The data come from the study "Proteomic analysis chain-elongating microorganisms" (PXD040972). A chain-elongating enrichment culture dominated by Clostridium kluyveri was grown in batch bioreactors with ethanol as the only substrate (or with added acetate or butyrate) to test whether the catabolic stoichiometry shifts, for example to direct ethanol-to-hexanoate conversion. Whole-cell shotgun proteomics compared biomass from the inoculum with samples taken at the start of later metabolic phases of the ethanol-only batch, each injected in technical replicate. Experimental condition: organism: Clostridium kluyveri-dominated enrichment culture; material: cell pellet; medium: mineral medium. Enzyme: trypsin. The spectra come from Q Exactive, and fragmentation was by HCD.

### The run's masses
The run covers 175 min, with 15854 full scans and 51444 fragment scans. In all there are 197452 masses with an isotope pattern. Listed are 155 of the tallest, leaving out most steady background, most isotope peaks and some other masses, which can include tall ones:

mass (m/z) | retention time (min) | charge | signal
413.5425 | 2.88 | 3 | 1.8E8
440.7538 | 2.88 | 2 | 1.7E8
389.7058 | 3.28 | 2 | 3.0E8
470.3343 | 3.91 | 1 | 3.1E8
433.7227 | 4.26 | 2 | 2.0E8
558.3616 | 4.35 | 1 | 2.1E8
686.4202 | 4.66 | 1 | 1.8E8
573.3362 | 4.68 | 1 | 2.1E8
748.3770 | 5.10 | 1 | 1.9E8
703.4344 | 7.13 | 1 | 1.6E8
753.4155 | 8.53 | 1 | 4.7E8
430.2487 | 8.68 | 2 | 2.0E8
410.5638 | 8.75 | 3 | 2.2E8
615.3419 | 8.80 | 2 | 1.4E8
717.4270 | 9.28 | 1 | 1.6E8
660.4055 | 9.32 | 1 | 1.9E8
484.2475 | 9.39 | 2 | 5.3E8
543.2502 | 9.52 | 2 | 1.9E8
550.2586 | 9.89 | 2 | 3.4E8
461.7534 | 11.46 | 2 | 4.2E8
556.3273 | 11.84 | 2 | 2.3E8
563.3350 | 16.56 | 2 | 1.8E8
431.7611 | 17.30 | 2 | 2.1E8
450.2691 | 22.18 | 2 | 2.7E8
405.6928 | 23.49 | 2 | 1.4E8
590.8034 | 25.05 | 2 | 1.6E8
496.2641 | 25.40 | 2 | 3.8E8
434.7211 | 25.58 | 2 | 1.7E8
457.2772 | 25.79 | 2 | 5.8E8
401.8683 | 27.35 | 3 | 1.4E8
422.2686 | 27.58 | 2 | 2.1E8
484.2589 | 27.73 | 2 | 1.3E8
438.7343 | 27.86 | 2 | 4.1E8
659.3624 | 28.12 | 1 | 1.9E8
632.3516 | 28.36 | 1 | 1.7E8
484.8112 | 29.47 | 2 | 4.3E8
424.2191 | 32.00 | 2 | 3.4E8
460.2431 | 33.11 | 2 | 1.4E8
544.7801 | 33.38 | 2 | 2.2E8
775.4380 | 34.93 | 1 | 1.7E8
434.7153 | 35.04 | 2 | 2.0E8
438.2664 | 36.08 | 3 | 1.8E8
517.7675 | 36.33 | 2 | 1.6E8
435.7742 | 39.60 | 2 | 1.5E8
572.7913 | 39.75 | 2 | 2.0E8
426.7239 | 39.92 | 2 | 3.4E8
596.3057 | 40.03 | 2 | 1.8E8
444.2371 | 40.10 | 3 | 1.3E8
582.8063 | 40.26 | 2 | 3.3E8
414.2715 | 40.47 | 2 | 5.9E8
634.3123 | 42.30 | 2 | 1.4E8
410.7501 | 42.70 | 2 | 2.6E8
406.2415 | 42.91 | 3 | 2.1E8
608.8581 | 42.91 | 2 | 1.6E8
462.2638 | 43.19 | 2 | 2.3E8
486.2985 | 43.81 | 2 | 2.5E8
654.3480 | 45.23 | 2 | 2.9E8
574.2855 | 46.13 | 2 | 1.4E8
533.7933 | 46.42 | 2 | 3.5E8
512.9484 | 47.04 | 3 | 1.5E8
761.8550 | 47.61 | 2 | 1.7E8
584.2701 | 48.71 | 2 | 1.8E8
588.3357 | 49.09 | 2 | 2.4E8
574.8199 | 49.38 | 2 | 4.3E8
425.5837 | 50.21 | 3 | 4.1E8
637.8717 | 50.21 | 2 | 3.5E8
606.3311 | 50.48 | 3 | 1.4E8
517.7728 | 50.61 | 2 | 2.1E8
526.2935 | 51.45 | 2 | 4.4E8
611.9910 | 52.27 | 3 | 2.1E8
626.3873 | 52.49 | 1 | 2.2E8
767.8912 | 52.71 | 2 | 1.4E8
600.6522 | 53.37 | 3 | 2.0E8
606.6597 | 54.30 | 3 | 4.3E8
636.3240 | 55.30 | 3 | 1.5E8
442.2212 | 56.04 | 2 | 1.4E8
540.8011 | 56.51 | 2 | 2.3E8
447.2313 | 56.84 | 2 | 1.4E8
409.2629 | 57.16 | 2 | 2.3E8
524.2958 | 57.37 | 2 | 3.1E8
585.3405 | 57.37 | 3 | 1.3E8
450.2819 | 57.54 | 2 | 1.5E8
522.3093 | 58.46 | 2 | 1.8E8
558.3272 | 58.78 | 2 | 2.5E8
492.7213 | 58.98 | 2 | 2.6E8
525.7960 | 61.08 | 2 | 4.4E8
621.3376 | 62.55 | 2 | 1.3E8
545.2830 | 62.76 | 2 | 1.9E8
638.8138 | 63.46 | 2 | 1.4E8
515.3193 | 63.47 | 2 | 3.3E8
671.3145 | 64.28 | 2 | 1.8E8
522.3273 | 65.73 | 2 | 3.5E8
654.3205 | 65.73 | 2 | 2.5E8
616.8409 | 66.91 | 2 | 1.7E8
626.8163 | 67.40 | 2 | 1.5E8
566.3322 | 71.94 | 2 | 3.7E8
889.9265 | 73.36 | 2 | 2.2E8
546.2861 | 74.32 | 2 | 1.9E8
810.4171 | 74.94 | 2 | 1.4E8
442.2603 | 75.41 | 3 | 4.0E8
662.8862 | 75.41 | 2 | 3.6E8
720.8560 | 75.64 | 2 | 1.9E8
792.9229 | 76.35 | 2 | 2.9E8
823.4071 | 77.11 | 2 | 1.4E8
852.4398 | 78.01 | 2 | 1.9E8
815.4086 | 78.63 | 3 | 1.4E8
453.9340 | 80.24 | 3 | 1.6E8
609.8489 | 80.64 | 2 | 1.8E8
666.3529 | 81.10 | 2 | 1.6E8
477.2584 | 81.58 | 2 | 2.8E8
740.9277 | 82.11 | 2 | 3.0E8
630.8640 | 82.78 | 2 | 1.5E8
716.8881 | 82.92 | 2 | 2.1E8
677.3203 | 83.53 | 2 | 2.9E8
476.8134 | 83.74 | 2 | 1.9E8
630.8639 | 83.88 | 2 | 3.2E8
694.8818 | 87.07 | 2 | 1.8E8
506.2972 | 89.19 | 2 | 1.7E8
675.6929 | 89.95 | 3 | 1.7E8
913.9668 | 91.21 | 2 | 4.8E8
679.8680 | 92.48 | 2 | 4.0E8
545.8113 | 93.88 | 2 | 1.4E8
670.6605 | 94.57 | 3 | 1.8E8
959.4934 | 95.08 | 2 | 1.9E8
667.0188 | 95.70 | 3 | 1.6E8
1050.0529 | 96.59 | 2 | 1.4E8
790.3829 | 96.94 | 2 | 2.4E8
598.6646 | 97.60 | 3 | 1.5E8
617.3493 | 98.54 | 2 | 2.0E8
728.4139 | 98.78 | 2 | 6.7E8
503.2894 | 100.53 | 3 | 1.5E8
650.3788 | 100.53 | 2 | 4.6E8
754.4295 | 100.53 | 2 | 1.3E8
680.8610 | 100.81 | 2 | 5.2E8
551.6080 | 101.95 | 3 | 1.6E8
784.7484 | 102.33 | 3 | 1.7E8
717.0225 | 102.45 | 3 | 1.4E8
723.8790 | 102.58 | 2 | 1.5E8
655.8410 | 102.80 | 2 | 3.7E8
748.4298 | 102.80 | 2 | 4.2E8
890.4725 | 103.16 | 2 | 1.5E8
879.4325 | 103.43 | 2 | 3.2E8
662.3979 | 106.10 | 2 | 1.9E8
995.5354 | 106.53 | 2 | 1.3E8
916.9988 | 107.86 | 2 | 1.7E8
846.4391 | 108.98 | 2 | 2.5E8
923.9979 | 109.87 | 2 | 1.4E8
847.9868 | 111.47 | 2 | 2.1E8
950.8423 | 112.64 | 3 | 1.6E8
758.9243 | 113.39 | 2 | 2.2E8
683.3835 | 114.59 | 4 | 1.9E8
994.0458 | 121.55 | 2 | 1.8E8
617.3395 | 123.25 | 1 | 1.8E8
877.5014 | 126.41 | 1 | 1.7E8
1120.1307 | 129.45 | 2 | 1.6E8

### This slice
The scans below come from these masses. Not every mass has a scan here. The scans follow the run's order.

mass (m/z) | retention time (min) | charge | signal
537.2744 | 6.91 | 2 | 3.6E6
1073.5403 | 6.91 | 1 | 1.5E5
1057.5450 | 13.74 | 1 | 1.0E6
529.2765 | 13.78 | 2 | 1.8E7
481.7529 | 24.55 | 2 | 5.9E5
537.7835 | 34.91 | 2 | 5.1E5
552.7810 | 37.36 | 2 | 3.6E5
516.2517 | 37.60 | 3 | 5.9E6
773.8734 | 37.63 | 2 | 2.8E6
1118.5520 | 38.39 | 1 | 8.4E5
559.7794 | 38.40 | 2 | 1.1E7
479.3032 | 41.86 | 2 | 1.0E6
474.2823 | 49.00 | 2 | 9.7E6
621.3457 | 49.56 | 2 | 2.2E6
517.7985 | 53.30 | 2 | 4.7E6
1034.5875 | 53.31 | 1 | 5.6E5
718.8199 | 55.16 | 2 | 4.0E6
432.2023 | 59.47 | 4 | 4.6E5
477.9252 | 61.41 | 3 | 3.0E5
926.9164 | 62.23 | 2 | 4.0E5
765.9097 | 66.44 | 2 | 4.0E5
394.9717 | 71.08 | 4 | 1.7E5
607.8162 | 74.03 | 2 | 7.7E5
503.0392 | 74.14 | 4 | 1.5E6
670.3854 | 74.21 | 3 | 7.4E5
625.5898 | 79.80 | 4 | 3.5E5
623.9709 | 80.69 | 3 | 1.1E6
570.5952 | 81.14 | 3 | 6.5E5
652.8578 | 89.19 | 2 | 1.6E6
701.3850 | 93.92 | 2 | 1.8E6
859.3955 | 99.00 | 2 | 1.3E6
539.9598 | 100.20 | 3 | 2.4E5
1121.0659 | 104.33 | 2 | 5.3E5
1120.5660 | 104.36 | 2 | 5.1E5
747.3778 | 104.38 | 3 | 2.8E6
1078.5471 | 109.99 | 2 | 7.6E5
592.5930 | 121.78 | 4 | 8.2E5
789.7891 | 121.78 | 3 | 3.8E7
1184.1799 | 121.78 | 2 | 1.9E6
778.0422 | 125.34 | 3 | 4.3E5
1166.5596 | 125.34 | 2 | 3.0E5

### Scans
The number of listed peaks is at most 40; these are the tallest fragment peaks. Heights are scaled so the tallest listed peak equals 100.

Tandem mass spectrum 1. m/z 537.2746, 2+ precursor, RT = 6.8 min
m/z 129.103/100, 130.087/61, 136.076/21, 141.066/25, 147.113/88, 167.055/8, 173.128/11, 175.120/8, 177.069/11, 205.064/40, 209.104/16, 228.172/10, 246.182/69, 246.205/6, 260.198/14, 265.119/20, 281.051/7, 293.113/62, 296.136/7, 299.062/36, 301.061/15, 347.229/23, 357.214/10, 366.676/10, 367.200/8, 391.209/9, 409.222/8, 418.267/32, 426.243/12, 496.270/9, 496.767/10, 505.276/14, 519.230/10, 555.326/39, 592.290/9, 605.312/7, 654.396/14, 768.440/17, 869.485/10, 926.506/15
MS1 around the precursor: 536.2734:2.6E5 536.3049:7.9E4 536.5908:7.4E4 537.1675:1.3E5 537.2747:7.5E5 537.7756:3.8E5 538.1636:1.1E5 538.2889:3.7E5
Marked peaks: 147.113 y1 +K | 260.198 y2 +I | 347.229 y3 +S | 418.267 y4 +A | 555.326 y5 +H | 654.396 y6 +V | 768.440 y7 +N | 869.485 y8 +T | 926.506 y9 +G | 205.064 b2 +M(ox)G | 519.230 b5 +TNV | 129.103 y1-H2O | 130.087 y1-NH3 | 426.243 y8-H2O++ | 141.066 b2-CH4SO | 177.069 a2 | 505.276 p-CH4SO++ | 209.104 int HA | 296.136 int HAS | 409.222 int HASI
Top candidate: M(ox)GTNVHASIK
Assignment confidence: firm, 99%

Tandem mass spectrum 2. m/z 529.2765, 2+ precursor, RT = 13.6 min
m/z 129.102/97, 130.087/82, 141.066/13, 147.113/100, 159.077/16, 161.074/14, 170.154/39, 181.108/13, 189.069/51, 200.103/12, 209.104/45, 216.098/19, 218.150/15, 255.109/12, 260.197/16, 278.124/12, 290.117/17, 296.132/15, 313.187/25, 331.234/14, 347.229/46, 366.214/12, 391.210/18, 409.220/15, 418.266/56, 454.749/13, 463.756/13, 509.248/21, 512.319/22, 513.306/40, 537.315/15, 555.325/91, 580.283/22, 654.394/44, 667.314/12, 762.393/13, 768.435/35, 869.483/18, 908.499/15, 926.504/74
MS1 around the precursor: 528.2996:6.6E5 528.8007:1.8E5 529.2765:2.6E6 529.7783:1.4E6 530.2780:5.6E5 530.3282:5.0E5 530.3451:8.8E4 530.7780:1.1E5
Against scan 1, this peptide measures about 16.00 Da lighter. Recurring here: scan 1's y2, y3, y4, y5, y6, y7, y8 and y9. Shifted by that mass: that scan's b2 to 189.069.
Marked peaks: 147.113 y1 +K | 260.197 y2 +I | 347.229 y3 +S | 418.266 y4 +A | 555.325 y5 +H | 654.394 y6 +V | 768.435 y7 +N | 869.483 y8 +T | 926.504 y9 +G | 463.756 y9++ | 189.069 b2 +MG | 290.117 b3 +T | 129.102 y1-H2O | 130.087 y1-NH3 | 537.315 y5-H2O | 908.499 y9-H2O | 454.749 y9-H2O++ | 161.074 a2 | 141.066 int GT-H2O | 159.077 int GT | 181.108 int HA-CO | 209.104 int HA | 216.098 int TN | 409.220 int HASI
Top candidate: MGTNVHASIK
Assignment confidence: firm, 99%

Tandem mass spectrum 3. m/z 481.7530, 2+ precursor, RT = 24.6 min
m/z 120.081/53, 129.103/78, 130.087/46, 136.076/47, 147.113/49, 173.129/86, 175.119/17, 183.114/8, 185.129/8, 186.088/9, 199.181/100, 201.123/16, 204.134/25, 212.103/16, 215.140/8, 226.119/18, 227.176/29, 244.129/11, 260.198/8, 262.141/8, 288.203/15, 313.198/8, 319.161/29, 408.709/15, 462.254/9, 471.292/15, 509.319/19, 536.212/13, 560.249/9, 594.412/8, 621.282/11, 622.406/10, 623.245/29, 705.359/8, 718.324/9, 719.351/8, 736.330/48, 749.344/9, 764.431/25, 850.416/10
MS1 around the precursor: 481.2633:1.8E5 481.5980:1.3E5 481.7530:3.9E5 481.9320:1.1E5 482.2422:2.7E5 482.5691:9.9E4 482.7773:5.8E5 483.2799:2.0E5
Marked peaks: 147.113 y1 +K | 204.134 y2 +G | 319.161 y3 +N(deam) | 536.212 y5 +GC(cam) | 623.245 y6 +S | 736.330 y7 +L | 227.176 b2 +II | 129.103 y1-H2O | 130.087 y1-NH3 | 718.324 y7-H2O | 199.181 a2
Top candidate: IILSGC(cam)N(deam)GK
Assignment confidence: firm, 99%

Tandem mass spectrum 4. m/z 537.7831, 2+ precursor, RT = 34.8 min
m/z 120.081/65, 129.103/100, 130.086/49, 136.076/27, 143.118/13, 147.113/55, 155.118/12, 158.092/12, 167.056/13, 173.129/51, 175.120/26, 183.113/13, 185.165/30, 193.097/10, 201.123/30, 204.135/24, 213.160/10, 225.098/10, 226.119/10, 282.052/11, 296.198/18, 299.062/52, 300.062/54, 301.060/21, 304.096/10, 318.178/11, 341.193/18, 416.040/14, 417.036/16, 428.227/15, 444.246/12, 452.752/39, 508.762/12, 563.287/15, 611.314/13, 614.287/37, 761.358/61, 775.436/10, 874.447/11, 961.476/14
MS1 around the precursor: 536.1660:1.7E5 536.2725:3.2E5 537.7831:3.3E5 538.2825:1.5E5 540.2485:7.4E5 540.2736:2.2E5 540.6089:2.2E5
Marked peaks: 147.113 y1 +K | 204.135 y2 +G | 341.193 y3 +H | 428.227 y4 +S | 614.287 y6 +GE | 761.358 y7 +F | 874.447 y8 +I | 961.476 y9 +S | 201.123 b2 +LS | 129.103 y1-H2O | 130.086 y1-NH3 | 183.113 b2-H2O | 296.198 b3-H2O | 173.129 a2 | 225.098 int SH | 120.081 Imm-F
Top candidate: LSIFGESHGK
Assignment confidence: firm, 99%

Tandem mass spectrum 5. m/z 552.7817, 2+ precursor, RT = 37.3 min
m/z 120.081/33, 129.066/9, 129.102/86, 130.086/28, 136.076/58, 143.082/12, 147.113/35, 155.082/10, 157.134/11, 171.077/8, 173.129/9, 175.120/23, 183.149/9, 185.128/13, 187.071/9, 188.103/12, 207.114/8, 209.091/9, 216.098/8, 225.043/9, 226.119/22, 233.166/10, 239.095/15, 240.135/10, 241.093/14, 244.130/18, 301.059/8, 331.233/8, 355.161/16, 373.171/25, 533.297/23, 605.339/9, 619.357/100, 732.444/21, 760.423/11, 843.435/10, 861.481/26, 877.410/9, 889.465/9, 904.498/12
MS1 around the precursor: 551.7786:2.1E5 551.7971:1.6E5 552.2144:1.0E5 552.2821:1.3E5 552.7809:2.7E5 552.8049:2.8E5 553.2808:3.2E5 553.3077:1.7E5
Marked peaks: 147.113 y1 +K | 331.233 y3 +AL | 533.297 y5 +SD | 760.423 y7 +NI | 889.465 y8 +E | 216.098 b2 +NT | 129.102 y1-H2O | 130.086 y1-NH3 | 188.103 a2
Top candidate: NTENISDALK
Assignment confidence: good, 90%

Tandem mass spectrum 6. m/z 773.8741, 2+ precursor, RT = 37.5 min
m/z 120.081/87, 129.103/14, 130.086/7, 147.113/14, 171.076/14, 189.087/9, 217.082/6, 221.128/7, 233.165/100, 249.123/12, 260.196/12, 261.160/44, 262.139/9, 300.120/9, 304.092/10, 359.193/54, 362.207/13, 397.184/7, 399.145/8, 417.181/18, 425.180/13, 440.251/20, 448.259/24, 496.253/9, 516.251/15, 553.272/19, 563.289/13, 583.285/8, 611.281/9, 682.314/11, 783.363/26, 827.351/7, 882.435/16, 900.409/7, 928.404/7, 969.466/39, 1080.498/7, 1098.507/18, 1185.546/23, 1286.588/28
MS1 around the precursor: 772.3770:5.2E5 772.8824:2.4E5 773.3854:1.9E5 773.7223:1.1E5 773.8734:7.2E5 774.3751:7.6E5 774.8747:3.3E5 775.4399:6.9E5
Marked peaks: 147.113 y1 +K | 262.139 y2 +D | 359.193 y3 +P | 496.253 y4 +H | 553.272 y5 +G | 682.314 y6 +E | 783.363 y7 +T | 882.435 y8 +V | 969.466 y9 +S | 1098.507 y10 +E | 1185.546 y11 +S | 1286.588 y12 +T | 261.160 b2 +LF | 362.207 b3 +T | 129.103 y1-H2O | 130.086 y1-NH3 | 1080.498 y10-H2O | 233.165 a2 | 171.076 int TS-H2O | 189.087 int TS | 217.082 int SE | 221.128 int FT-CO | 249.123 int FT | 425.180 int TEGH | 120.081 Imm-F
Top candidate: LFTSESVTEGHPDK
Assignment confidence: firm, 99%

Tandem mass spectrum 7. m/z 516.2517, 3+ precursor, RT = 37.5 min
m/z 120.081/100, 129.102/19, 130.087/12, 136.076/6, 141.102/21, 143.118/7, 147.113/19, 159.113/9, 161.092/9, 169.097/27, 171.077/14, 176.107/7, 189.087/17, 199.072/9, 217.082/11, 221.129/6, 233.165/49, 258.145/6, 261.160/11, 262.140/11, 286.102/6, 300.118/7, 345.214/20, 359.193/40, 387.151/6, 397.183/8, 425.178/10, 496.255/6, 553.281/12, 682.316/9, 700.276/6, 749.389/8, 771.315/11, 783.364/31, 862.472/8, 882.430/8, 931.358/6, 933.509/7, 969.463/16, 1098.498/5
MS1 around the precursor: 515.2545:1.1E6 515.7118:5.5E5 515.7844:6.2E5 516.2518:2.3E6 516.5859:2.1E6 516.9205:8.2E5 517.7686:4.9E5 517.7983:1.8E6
Same neutral mass as scan 6, in a different charge state and at about the same time. The peaks in common include that scan's y2, y3, y4, y6, y7, y8, y9 and y10.
Marked peaks: 147.113 y1 +K | 262.140 y2 +D | 359.193 y3 +P | 496.255 y4 +H | 682.316 y6 +EG | 783.364 y7 +T | 882.430 y8 +V | 969.463 y9 +S | 1098.498 y10 +E | 261.160 b2 +LF | 129.102 y1-H2O | 130.087 y1-NH3 | 233.165 a2 | 161.092 int TS-CO | 171.077 int TS-H2O | 189.087 int TS | 199.072 int SE-H2O | 217.082 int SE | 425.178 int TEGH | 120.081 Imm-F
Top candidate: LFTSESVTEGHPDK
Assignment confidence: firm, 99%

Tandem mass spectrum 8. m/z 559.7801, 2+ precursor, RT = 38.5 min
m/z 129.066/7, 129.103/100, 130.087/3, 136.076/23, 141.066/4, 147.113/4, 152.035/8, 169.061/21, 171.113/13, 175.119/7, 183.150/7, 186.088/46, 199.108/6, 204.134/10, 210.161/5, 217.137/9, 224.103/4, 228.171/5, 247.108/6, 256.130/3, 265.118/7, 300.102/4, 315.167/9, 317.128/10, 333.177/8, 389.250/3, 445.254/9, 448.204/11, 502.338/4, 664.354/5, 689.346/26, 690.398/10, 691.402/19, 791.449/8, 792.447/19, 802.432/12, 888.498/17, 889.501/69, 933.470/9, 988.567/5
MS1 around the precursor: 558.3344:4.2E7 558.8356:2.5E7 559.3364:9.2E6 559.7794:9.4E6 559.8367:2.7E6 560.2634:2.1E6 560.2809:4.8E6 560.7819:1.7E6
Marked peaks: 147.113 y1 +K | 204.134 y2 +G | 333.177 y3 +E | 448.204 y4 +D | 689.346 y7 +GAI | 802.432 y8 +I | 933.470 y9 +M | 186.088 b2 +GQ | 317.128 b3 +M | 129.103 y1-H2O | 130.087 y1-NH3 | 315.167 y3-H2O | 169.061 b2-NH3 | 300.102 b3-NH3
Top candidate: GQMIGAIDEGK
Assignment confidence: firm, 99%
Likely interfering peptide: KVPTGMLITR, charge 2, m/z 558.33; its peaks: 175.119 y1 | 228.171 b2 | 389.250 y3 | 502.338 y4 | 690.398 y6 | 791.449 y7 | 888.498 y8

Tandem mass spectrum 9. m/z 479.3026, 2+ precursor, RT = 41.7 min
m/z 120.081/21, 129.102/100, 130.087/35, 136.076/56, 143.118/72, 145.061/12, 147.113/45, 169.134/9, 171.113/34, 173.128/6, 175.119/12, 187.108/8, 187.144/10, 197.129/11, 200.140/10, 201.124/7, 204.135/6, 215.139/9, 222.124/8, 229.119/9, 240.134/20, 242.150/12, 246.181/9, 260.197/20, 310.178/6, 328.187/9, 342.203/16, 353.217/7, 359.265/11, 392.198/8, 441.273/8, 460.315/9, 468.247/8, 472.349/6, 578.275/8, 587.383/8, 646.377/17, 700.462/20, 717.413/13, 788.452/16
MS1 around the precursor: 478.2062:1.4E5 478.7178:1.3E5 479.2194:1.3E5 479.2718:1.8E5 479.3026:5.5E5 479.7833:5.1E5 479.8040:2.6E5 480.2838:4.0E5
Marked peaks: 147.113 y1 +K | 260.197 y2 +L | 587.383 y5 +VDL | 700.462 y6 +L | 129.102 y1-H2O | 130.087 y1-NH3 | 240.134 b2-H2O | 353.217 b3-H2O | 328.187 int LVD | 342.203 int ELV | 441.273 int LVDL
Top candidate: KELVDLLK
Assignment confidence: good, 90%
Competing matches: GITVLDIVK - speculative, 5%
The fragments do not clearly separate these candidates.

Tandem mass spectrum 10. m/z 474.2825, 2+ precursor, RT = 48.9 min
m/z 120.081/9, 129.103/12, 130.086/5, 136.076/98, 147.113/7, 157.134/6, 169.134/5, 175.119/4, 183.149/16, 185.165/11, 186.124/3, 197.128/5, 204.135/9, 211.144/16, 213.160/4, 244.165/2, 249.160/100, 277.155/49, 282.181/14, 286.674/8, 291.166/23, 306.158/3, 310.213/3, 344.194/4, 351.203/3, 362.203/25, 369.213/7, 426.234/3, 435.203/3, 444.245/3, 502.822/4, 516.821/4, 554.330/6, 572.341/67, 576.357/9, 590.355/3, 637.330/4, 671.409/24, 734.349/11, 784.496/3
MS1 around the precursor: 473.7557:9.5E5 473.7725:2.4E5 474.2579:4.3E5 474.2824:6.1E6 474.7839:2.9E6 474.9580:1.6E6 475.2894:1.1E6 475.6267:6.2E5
Marked peaks: 147.113 y1 +K | 204.135 y2 +G | 291.166 y3 +S | 362.203 y4 +A | 572.341 y6 +PL | 286.674 y6++ | 671.409 y7 +V | 784.496 y8 +L | 277.155 b2 +YL | 129.103 y1-H2O | 130.086 y1-NH3 | 186.124 y2-H2O | 344.194 y4-H2O | 554.330 y6-H2O | 249.160 a2 | 169.134 int VP-CO | 183.149 int PL-CO | 185.165 int LV-CO | 197.128 int VP | 211.144 int PL | 213.160 int LV | 282.181 int PLA | 310.213 int LVP | 369.213 int PLAS | 426.234 int PLASG | 136.076 Imm-Y
Top candidate: YLVPLASGK
Assignment confidence: firm, 99%

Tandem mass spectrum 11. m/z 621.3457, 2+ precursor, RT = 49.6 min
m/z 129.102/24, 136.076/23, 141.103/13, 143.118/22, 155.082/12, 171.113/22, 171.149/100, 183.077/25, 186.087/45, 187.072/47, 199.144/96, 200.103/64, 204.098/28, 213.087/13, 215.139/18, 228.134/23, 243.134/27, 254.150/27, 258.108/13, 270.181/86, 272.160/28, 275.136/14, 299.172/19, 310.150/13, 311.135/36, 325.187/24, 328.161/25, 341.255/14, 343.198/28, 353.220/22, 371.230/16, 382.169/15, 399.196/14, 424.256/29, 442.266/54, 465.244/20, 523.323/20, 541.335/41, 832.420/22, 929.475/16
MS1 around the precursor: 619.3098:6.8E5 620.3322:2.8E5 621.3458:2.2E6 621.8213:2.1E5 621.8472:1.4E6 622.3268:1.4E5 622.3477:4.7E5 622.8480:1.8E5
Marked peaks: 204.098 y2 +QG | 275.136 y3 +A | 199.144 b2 +VV | 270.181 b3 +A | 541.335 b6 +VTA | 186.087 y2-H2O | 187.072 y2-NH3 | 258.108 y3-NH3 | 523.323 b6-H2O | 171.149 a2 | 254.150 int AVT-H2O | 272.160 int AVT | 299.172 int AVQ | 328.161 int QAQ | 343.198 int AVTA | 371.230 int VAVT | 399.196 int QAQA
Top candidate: VVAVTAVQAQAQG
Assignment confidence: good, 90%

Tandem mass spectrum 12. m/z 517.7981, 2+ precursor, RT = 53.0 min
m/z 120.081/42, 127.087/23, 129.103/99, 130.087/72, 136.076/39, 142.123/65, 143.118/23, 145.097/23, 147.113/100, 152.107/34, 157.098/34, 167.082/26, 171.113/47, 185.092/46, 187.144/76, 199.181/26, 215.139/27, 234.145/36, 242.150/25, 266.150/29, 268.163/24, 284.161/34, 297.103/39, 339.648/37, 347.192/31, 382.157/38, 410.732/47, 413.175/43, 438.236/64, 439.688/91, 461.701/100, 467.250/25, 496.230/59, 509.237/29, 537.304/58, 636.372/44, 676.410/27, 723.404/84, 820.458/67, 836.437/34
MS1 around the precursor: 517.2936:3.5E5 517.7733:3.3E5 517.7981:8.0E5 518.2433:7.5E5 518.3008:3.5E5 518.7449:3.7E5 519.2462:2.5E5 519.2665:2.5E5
Marked peaks: 147.113 y1 +K | 234.145 y2 +S | 438.236 y4 +GF | 537.304 y5 +V | 636.372 y6 +V | 723.404 y7 +S | 820.458 y8 +P | 410.732 y8++ | 215.139 b2 +IT | 129.103 y1-H2O | 130.087 y1-NH3 | 187.144 a2 | 266.150 int PSV-H2O | 284.161 int PSV | 120.081 Imm-F
Top candidate: ITPSVVGFSK
Assignment confidence: firm, 99%

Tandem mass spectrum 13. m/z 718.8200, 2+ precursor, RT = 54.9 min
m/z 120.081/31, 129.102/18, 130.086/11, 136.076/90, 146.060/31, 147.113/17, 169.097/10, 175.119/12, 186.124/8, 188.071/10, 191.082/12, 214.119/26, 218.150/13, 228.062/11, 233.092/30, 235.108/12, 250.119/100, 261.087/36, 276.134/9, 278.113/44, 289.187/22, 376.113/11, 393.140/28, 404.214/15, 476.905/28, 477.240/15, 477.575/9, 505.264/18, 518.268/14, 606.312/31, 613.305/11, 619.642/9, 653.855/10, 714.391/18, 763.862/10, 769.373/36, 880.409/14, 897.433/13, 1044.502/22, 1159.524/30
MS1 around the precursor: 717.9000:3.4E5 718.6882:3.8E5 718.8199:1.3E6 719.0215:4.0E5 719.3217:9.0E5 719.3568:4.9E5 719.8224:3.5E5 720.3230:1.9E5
Marked peaks: 147.113 y1 +K | 218.150 y2 +A | 289.187 y3 +A | 404.214 y4 +D | 505.264 y5 +T | 606.312 y6 +T | 769.373 y7 +Y | 897.433 y8 +Q | 1044.502 y9 +F | 1159.524 y10 +D | 278.113 b2 +NY | 393.140 b3 +D | 129.102 y1-H2O | 130.086 y1-NH3 | 880.409 y8-NH3 | 261.087 b2-NH3 | 376.113 b3-NH3 | 250.119 a2 | 276.134 int FQ | 120.081 Imm-F | 136.076 Imm-Y
Top candidate: NYDFQYTTDAAK
Assignment confidence: firm, 99%

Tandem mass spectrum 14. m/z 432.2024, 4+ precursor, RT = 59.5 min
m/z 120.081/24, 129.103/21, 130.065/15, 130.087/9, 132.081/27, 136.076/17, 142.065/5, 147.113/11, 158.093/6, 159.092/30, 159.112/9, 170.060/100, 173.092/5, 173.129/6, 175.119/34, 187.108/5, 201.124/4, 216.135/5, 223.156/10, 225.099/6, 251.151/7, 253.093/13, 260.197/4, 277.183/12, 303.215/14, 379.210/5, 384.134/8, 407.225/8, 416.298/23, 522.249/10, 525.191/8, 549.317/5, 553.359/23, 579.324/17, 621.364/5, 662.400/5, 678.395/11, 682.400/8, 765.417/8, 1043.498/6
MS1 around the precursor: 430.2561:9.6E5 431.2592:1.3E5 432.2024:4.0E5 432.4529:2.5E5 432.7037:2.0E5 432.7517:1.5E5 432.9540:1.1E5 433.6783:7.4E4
Marked peaks: 175.119 y1 +R | 303.215 y2 +K | 416.298 y3 +L | 553.359 y4 +H | 277.183 y4++ | 682.400 y5 +E | 407.225 y6++ +M | 1043.498 y8 +DD | 522.249 y8++ | 158.093 y1-NH3 | 384.134 int MDH | 159.092 Imm-W
Top candidate: WMDHIDDMEHLKR
Assignment confidence: firm, 99%

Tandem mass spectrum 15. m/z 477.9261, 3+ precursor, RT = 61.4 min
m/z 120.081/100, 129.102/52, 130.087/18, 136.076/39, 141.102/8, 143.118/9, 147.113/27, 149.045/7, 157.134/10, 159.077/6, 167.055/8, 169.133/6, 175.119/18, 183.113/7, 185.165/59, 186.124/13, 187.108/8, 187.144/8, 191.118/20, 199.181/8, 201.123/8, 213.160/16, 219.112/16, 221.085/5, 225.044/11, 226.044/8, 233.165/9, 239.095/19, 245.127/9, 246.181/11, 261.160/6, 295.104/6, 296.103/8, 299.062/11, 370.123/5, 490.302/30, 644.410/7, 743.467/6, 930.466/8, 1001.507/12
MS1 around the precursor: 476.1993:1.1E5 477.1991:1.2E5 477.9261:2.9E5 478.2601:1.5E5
Marked peaks: 147.113 y1 +K | 246.181 y2 +V | 490.302 y4 +PF | 930.466 y8 | 1001.507 y9 +A | 213.160 b2 +VL | 129.102 y1-H2O | 130.087 y1-NH3 | 185.165 a2 | 159.077 int AS | 191.118 int FA-CO | 219.112 int FA | 233.165 int LF-CO | 245.127 int PF | 261.160 int LF | 120.081 Imm-F
Top candidate: VLFAASESHPFVK
Assignment confidence: good, 95%

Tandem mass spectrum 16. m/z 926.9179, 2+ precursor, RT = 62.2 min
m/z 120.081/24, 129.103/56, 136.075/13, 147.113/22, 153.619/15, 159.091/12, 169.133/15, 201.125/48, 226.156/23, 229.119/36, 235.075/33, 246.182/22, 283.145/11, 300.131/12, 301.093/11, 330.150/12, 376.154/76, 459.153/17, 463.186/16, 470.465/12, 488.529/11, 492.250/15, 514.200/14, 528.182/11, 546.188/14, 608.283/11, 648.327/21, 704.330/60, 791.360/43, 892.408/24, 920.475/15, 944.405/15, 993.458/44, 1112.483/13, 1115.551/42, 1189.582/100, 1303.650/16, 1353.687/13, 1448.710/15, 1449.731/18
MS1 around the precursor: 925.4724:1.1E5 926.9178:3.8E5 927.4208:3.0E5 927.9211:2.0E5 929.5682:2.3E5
Marked peaks: 147.113 y1 +K | 246.182 y2 +V | 492.250 y4 +MD | 704.330 y6 +PD | 791.360 y7 +S | 892.408 y8 +T | 993.458 y9 +T | 1189.582 y11 +PV | 229.119 b2 +DI | 376.154 b3 +M(ox) | 463.186 b4 +S | 129.103 y1-H2O | 944.405 b9-NH3 | 201.125 a2 | 235.075 int M(ox)S | 459.153 int PDMD
Top candidate: DIM(ox)SSNPVTTSPDMDVK
Assignment confidence: fair, 75%

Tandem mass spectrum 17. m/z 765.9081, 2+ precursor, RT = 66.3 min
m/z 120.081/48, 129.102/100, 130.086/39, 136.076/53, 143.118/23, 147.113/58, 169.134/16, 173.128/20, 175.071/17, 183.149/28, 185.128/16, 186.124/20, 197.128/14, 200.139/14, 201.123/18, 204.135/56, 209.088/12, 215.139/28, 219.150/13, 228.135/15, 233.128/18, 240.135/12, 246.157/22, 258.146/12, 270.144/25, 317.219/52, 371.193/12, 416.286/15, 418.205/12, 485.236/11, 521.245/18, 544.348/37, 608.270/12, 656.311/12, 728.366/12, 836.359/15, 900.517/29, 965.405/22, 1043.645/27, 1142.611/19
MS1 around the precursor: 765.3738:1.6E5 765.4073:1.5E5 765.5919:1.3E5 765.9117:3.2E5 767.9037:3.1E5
Marked peaks: 147.113 y1 +K | 204.135 y2 +G | 317.219 y3 +I | 416.286 y4 +V | 544.348 y6 +GA | 900.517 y9 +ENI | 1142.611 y11 +NQ | 175.071 b2 +SS | 129.102 y1-H2O | 130.086 y1-NH3 | 186.124 y2-H2O | 270.144 b3-H2O | 371.193 b4-H2O | 485.236 b5-H2O | 228.135 int GAV
Top candidate: SSLTNQENIGAVIGK
Assignment confidence: firm, 99%

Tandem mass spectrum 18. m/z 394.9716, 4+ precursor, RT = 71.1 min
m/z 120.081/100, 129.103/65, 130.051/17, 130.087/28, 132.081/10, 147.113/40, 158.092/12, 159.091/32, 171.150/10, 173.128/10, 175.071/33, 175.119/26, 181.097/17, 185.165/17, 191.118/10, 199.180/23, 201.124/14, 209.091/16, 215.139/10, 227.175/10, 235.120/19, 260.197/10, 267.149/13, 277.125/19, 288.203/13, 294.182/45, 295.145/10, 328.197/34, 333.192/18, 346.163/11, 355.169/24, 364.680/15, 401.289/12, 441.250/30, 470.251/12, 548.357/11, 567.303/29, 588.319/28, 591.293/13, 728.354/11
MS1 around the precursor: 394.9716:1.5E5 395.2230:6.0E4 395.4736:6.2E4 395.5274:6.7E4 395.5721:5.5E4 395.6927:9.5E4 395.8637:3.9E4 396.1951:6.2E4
Marked peaks: 147.113 y1 +K | 333.192 y2 +W | 470.251 y3 +H | 567.303 y4 +P | 129.103 y1-H2O | 130.087 y1-NH3 | 209.091 b2-H2O | 159.091 Imm-W
Top candidate: EPIVVTGWKPHWK
Assignment confidence: good, 90%

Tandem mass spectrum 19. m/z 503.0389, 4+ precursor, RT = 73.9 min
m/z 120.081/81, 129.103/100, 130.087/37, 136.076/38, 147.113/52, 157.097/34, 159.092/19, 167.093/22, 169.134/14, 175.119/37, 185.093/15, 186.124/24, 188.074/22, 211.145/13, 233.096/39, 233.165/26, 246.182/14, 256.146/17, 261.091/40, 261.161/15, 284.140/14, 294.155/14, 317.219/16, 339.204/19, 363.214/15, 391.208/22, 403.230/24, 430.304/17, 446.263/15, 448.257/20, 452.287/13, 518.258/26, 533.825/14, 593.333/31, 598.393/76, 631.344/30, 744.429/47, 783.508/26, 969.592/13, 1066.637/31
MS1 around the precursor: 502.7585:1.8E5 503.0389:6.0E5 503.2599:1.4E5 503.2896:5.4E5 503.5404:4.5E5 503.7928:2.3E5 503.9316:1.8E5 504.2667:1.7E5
Marked peaks: 147.113 y1 +K | 317.219 y3 +GL | 430.304 y4 +L | 598.393 y6 +PA | 783.508 y8 +GK | 969.592 y9 +W | 1066.637 y10 +P | 533.825 y10++ | 185.093 b2 +SP | 129.103 y1-H2O | 130.087 y1-NH3 | 157.097 a2 | 294.155 int VGH | 339.204 int PALG | 391.208 int PVGH | 452.287 int PALGL | 159.092 Imm-W
Top candidate: SPVGHPGPLTPWGKPALGLK
Assignment confidence: good, 90%

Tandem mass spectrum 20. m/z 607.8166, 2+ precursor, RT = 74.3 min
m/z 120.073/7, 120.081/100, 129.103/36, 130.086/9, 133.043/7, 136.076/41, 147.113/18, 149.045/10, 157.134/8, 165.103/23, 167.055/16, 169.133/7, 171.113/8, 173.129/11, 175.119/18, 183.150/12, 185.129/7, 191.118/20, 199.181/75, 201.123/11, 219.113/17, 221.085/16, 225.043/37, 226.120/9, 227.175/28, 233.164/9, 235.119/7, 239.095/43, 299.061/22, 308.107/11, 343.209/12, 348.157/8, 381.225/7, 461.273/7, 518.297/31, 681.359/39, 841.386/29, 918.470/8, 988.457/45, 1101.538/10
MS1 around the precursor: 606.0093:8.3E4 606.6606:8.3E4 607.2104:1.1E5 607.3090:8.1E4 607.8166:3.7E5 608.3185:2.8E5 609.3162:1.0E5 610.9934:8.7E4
Marked peaks: 147.113 y1 +K | 461.273 y5 | 518.297 y6 +G | 681.359 y7 +Y | 841.386 y8 +C(cam) | 988.457 y9 +F | 1101.538 y10 +L | 227.175 b2 +IL | 129.103 y1-H2O | 130.086 y1-NH3 | 199.181 a2 | 173.129 int SI-CO | 201.123 int SI | 308.107 int FC(cam) | 120.081 Imm-F | 133.043 Imm-C(cam) | 136.076 Imm-Y
Top candidate: ILFC(cam)YGGGSIK
Assignment confidence: firm, 99%

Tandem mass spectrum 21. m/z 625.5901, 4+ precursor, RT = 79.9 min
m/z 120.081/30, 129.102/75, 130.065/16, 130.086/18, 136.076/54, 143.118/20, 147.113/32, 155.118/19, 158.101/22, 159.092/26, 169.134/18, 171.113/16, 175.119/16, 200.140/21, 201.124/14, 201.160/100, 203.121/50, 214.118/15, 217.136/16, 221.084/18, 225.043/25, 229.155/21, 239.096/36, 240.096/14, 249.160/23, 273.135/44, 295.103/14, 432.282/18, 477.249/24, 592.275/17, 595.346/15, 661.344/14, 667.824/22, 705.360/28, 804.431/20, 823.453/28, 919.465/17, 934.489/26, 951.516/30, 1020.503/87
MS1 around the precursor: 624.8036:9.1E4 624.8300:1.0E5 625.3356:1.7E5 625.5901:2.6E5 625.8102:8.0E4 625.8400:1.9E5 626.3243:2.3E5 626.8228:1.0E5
Marked peaks: 147.113 y1 +K | 661.344 y6 | 667.824 y12++ | 129.102 y1-H2O | 130.086 y1-NH3
Top candidate: IKEPSIGLVNIGTEEEKGNELTK picked at isotope +1
Assignment confidence: tentative, 60%

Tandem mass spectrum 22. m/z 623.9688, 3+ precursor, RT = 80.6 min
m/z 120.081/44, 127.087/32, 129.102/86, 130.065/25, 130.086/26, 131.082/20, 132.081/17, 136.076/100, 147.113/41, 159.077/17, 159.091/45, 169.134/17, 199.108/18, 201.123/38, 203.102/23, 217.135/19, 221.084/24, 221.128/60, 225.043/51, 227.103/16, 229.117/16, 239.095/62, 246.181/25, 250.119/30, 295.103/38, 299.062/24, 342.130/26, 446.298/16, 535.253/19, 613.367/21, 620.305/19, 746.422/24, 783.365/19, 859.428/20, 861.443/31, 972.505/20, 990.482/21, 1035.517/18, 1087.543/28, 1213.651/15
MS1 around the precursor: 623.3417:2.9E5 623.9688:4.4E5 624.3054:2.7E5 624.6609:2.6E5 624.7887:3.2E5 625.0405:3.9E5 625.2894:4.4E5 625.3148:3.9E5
Marked peaks: 147.113 y1 +K | 246.181 y2 +V | 446.298 y4 +SI | 746.422 y6 +WN | 861.443 y7 +D | 990.482 y8 +E | 1087.543 y9 +P | 620.305 b5 | 783.365 b6 +Y | 129.102 y1-H2O | 130.086 y1-NH3 | 221.128 a2 | 199.108 int PE-CO | 201.123 int SI | 227.103 int PE | 342.130 int PED | 535.253 int KENY | 120.081 Imm-F | 136.076 Imm-Y | 159.091 Imm-W
Top candidate: TFKENYPEDWNSIVK
Assignment confidence: good, 90%

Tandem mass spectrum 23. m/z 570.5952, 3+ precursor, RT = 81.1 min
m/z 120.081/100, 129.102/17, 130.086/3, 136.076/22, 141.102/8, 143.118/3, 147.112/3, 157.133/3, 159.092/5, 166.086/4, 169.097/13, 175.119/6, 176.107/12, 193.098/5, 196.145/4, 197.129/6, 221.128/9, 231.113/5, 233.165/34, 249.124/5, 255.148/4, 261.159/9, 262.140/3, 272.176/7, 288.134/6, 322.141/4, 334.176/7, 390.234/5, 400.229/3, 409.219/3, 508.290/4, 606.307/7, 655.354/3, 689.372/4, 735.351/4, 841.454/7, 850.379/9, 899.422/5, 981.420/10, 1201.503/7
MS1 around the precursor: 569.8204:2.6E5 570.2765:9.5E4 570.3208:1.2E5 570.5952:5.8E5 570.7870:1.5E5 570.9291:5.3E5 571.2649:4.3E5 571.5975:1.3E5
Marked peaks: 147.112 y1 +K | 262.140 y2 +D | 390.234 y3 +K | 606.307 y5 +SE | 735.351 y6 +E | 850.379 y7 +D | 981.420 y8 +M | 1201.503 y10 +GY | 261.159 b2 +FL | 129.102 y1-H2O | 130.086 y1-NH3 | 233.165 a2 | 221.128 int FT-CO | 231.113 int FT-H2O | 249.124 int FT | 322.141 int TGY | 120.081 Imm-F | 136.076 Imm-Y
Top candidate: FLFTGYMDESEKDK
Assignment confidence: firm, 99%

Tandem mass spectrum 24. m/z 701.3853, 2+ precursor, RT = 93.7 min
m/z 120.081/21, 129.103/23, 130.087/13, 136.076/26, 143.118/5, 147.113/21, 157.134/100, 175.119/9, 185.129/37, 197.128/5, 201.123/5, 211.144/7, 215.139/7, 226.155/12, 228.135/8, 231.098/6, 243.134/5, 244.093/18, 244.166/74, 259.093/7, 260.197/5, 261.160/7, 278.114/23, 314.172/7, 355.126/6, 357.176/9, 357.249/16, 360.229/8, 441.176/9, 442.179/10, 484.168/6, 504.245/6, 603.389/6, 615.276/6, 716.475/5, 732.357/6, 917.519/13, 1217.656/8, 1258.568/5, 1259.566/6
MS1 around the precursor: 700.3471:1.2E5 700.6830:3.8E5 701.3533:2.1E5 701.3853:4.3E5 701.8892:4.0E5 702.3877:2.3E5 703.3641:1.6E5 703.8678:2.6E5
Marked peaks: 147.113 y1 +K | 244.166 y2 +P | 357.249 y3 +I | 603.389 y5 +FV | 716.475 y6 +L | 185.129 b2 +AI | 314.172 b3 +E | 129.103 y1-H2O | 130.087 y1-NH3 | 226.155 y2-H2O | 157.134 a2 | 211.144 int IP | 215.139 int IE-CO | 231.098 int EE-CO | 243.134 int IE | 244.093 int EN | 259.093 int EE | 261.160 int LF | 357.176 int NEL | 360.229 int LFV | 504.245 int NELF | 120.081 Imm-F
Top candidate: AIEENELFVIPK
Assignment confidence: firm, 99%

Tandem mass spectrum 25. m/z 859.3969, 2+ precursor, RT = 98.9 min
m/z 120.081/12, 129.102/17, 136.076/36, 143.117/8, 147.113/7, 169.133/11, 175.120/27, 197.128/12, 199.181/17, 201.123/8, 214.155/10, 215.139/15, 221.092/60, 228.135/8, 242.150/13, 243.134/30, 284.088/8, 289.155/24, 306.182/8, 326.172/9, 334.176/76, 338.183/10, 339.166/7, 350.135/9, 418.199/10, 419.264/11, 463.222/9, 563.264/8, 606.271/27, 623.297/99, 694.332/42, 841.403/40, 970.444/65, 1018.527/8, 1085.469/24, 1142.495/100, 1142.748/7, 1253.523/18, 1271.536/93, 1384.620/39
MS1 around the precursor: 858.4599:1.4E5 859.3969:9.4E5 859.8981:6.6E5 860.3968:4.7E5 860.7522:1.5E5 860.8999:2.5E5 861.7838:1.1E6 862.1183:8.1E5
Marked peaks: 175.120 y1 +R | 338.183 y2 +Y | 623.297 y5 +PGM | 694.332 y6 +A | 841.403 y7 +F | 970.444 y8 +E | 1271.536 y11 +DGE | 1384.620 y12 +I | 221.092 b2 +YG | 334.176 b3 +I | 606.271 y5-NH3 | 1253.523 y11-H2O | 306.182 a3 | 120.081 Imm-F | 136.076 Imm-Y
Top candidate: YGIIDGEEFAPGMYR
Assignment confidence: firm, 99%

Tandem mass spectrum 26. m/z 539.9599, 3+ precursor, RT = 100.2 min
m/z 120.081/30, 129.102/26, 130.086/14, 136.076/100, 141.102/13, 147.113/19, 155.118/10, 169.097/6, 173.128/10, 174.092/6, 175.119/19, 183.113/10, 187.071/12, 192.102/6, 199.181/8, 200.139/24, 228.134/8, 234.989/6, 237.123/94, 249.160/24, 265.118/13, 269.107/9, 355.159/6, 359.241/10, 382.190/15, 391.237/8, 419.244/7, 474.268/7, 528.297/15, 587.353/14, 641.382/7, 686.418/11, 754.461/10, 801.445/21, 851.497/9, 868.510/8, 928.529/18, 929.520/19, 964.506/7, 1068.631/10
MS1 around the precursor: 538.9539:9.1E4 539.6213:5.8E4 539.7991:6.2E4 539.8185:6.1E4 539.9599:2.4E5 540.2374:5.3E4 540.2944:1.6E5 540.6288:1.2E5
Marked peaks: 147.113 y1 +K | 391.237 y3 +MI | 528.297 y4 +H | 641.382 y5 +I | 754.461 y6 +L | 868.510 y7 +N | 1068.631 y9 +SL | 265.118 b2 +TY | 129.102 y1-H2O | 130.086 y1-NH3 | 237.123 a2 | 187.071 int EG | 200.139 int LN-CO | 228.134 int LN | 269.107 int HM | 382.190 int IHM | 136.076 Imm-Y
Top candidate: TYEGVSLNLIHMIK
Assignment confidence: firm, 99%

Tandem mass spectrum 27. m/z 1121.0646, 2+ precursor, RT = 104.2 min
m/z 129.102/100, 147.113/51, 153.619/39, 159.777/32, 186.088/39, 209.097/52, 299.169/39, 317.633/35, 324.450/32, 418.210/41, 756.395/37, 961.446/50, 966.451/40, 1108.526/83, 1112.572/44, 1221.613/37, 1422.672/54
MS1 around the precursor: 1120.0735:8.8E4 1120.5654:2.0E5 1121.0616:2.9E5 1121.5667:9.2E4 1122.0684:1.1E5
Marked peaks: 418.210 y3 +NER | 961.446 y8 | 1108.526 y9 +F | 1221.613 y10 +I | 1422.672 y12 +SN
Top candidate: KEGYVQISNIFLETAENER picked at isotope +1
Assignment confidence: good, 90%

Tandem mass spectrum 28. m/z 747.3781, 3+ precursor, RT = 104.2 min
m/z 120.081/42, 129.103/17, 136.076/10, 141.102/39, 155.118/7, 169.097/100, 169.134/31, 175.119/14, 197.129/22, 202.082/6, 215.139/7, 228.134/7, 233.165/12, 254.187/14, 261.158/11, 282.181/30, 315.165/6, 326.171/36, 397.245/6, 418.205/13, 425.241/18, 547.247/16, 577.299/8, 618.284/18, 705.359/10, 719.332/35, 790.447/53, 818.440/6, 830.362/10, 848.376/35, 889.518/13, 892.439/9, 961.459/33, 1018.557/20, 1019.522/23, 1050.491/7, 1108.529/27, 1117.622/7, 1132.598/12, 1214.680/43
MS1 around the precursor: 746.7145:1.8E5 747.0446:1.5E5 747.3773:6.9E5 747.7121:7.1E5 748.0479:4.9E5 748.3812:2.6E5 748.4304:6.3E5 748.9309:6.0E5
Marked peaks: 175.119 y1 +R | 418.205 y3 +NE | 547.247 y4 +E | 618.284 y5 +A | 719.332 y6 +T | 848.376 y7 +E | 961.459 y8 +L | 1108.529 y9 +F | 315.165 b3 +KEG | 577.299 b5 +YV | 705.359 b6 +Q | 818.440 b7 +I | 1019.522 b9 +SN | 1132.598 b10 +I | 830.362 y7-H2O | 790.447 a7 | 120.081 Imm-F | 136.076 Imm-Y
Top candidate: KEGYVQISNIFLETAENER
Assignment confidence: firm, 99%

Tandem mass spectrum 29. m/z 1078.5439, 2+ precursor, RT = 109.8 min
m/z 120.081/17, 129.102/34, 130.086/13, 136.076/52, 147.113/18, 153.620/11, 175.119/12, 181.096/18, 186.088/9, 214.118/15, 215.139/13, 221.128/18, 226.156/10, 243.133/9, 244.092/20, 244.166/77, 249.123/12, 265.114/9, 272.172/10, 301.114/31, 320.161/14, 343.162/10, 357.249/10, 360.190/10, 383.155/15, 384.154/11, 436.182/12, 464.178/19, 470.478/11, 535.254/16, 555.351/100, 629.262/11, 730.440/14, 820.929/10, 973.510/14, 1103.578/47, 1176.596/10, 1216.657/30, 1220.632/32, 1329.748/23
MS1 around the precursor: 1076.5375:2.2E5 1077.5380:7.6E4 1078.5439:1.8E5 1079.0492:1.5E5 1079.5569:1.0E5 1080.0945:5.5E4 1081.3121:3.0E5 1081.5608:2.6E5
Marked peaks: 147.113 y1 +K | 244.166 y2 +P | 357.249 y3 +L | 555.351 y5 +PT | 1103.578 y10 | 1216.657 y11 +I | 1329.748 y12 +L | 214.118 b2 +VN | 343.162 b3 +E | 129.102 y1-H2O | 130.086 y1-NH3 | 226.156 y2-H2O | 383.155 b4-NH3 | 186.088 int NA | 215.139 int TL | 221.128 int TF-CO | 244.092 int NE | 249.123 int TF | 301.114 int NEG | 384.154 int GYY | 464.178 int NEGY | 120.081 Imm-F | 136.076 Imm-Y
Top candidate: VNEGYYTLITFNADPTLPK
Assignment confidence: good, 90%

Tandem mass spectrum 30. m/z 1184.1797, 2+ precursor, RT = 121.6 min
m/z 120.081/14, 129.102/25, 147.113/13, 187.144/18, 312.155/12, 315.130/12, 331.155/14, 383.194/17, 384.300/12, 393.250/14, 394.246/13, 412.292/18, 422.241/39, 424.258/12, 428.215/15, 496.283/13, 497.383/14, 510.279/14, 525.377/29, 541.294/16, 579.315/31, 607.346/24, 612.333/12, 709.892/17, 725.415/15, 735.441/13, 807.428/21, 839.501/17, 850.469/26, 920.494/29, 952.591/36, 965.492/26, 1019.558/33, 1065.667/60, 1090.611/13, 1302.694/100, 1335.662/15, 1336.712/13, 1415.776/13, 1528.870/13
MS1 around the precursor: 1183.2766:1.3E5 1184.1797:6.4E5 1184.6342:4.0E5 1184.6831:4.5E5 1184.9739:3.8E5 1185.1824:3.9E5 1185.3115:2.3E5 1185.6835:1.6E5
Marked peaks: 147.113 y1 +K | 393.250 y3 +FV | 579.315 y5 +AD | 807.428 y7 +LD | 1090.611 y10 +VAI | 1302.694 y12 +PD | 1415.776 y13 +I | 1528.870 y14 +L | 412.292 b4 | 525.377 b5 +I | 839.501 b8 +DQA | 952.591 b9 +L | 1065.667 b10 +I | 129.102 y1-H2O | 384.300 a4 | 497.383 a5 | 312.155 int PDV | 315.130 int DQA | 383.194 int PDVA | 428.215 int IDQA | 120.081 Imm-F
Top candidate: KVALIDQALIPDVAILDADFVK
Assignment confidence: firm, 99%

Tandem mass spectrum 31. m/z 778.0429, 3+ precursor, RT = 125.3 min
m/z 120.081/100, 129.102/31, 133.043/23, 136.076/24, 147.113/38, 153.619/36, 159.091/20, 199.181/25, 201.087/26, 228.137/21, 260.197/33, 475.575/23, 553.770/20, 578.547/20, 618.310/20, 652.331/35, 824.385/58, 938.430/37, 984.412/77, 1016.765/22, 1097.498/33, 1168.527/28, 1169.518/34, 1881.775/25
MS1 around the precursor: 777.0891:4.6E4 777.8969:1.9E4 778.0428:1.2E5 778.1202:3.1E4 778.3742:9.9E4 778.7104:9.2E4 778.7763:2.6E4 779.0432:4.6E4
Marked peaks: 147.113 y1 +K | 260.197 y2 +L | 652.331 y5 +YND | 824.385 y7 +GD | 984.412 y8 +C(cam) | 1097.498 y9 +L | 1168.527 y10 +A | 938.430 b8 | 129.102 y1-H2O | 201.087 int AE | 120.081 Imm-F | 133.043 Imm-C(cam) | 136.076 Imm-Y
Top candidate: FFENTVAEIIALC(cam)GDYNDLK
Assignment confidence: good, 90%

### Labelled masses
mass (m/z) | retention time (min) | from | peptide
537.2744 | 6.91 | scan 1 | M(ox)GTNVHASIK
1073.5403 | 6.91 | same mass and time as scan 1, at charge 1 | M(ox)GTNVHASIK
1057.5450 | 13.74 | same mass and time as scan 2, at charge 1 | MGTNVHASIK
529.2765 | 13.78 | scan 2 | MGTNVHASIK
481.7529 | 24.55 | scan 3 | IILSGC(cam)N(deam)GK
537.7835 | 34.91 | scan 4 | LSIFGESHGK
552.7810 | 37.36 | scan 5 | NTENISDALK
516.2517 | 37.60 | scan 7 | LFTSESVTEGHPDK
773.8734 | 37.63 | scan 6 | LFTSESVTEGHPDK
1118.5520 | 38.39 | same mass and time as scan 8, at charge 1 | GQMIGAIDEGK
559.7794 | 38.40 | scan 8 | GQMIGAIDEGK
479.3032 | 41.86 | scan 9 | KELVDLLK
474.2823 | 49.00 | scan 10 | YLVPLASGK
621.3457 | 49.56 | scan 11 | VVAVTAVQAQAQG
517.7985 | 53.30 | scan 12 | ITPSVVGFSK
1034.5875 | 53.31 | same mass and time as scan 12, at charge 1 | ITPSVVGFSK
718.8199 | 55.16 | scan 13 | NYDFQYTTDAAK
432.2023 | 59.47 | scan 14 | WMDHIDDMEHLKR
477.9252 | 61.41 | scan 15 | VLFAASESHPFVK
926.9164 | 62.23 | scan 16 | DIM(ox)SSNPVTTSPDMDVK (uncertain)
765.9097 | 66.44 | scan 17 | SSLTNQENIGAVIGK
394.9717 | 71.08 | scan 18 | EPIVVTGWKPHWK
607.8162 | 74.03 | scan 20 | ILFC(cam)YGGGSIK
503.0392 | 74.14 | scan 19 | SPVGHPGPLTPWGKPALGLK
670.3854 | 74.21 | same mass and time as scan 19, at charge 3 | SPVGHPGPLTPWGKPALGLK
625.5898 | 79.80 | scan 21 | IKEPSIGLVNIGTEEEKGNELTK picked at isotope +1 (uncertain)
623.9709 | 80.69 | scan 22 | TFKENYPEDWNSIVK
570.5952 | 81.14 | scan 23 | FLFTGYMDESEKDK
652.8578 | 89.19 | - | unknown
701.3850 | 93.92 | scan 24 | AIEENELFVIPK
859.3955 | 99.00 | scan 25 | YGIIDGEEFAPGMYR
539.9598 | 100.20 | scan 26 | TYEGVSLNLIHMIK
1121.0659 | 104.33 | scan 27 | KEGYVQISNIFLETAENER picked at isotope +1
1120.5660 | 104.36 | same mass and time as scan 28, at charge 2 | KEGYVQISNIFLETAENER
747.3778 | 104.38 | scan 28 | KEGYVQISNIFLETAENER
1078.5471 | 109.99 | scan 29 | VNEGYYTLITFNADPTLPK
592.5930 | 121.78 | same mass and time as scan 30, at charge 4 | KVALIDQALIPDVAILDADFVK
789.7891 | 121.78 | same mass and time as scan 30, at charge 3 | KVALIDQALIPDVAILDADFVK
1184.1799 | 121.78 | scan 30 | KVALIDQALIPDVAILDADFVK
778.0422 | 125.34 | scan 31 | FFENTVAEIIALC(cam)GDYNDLK
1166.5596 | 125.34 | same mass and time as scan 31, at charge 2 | FFENTVAEIIALC(cam)GDYNDLK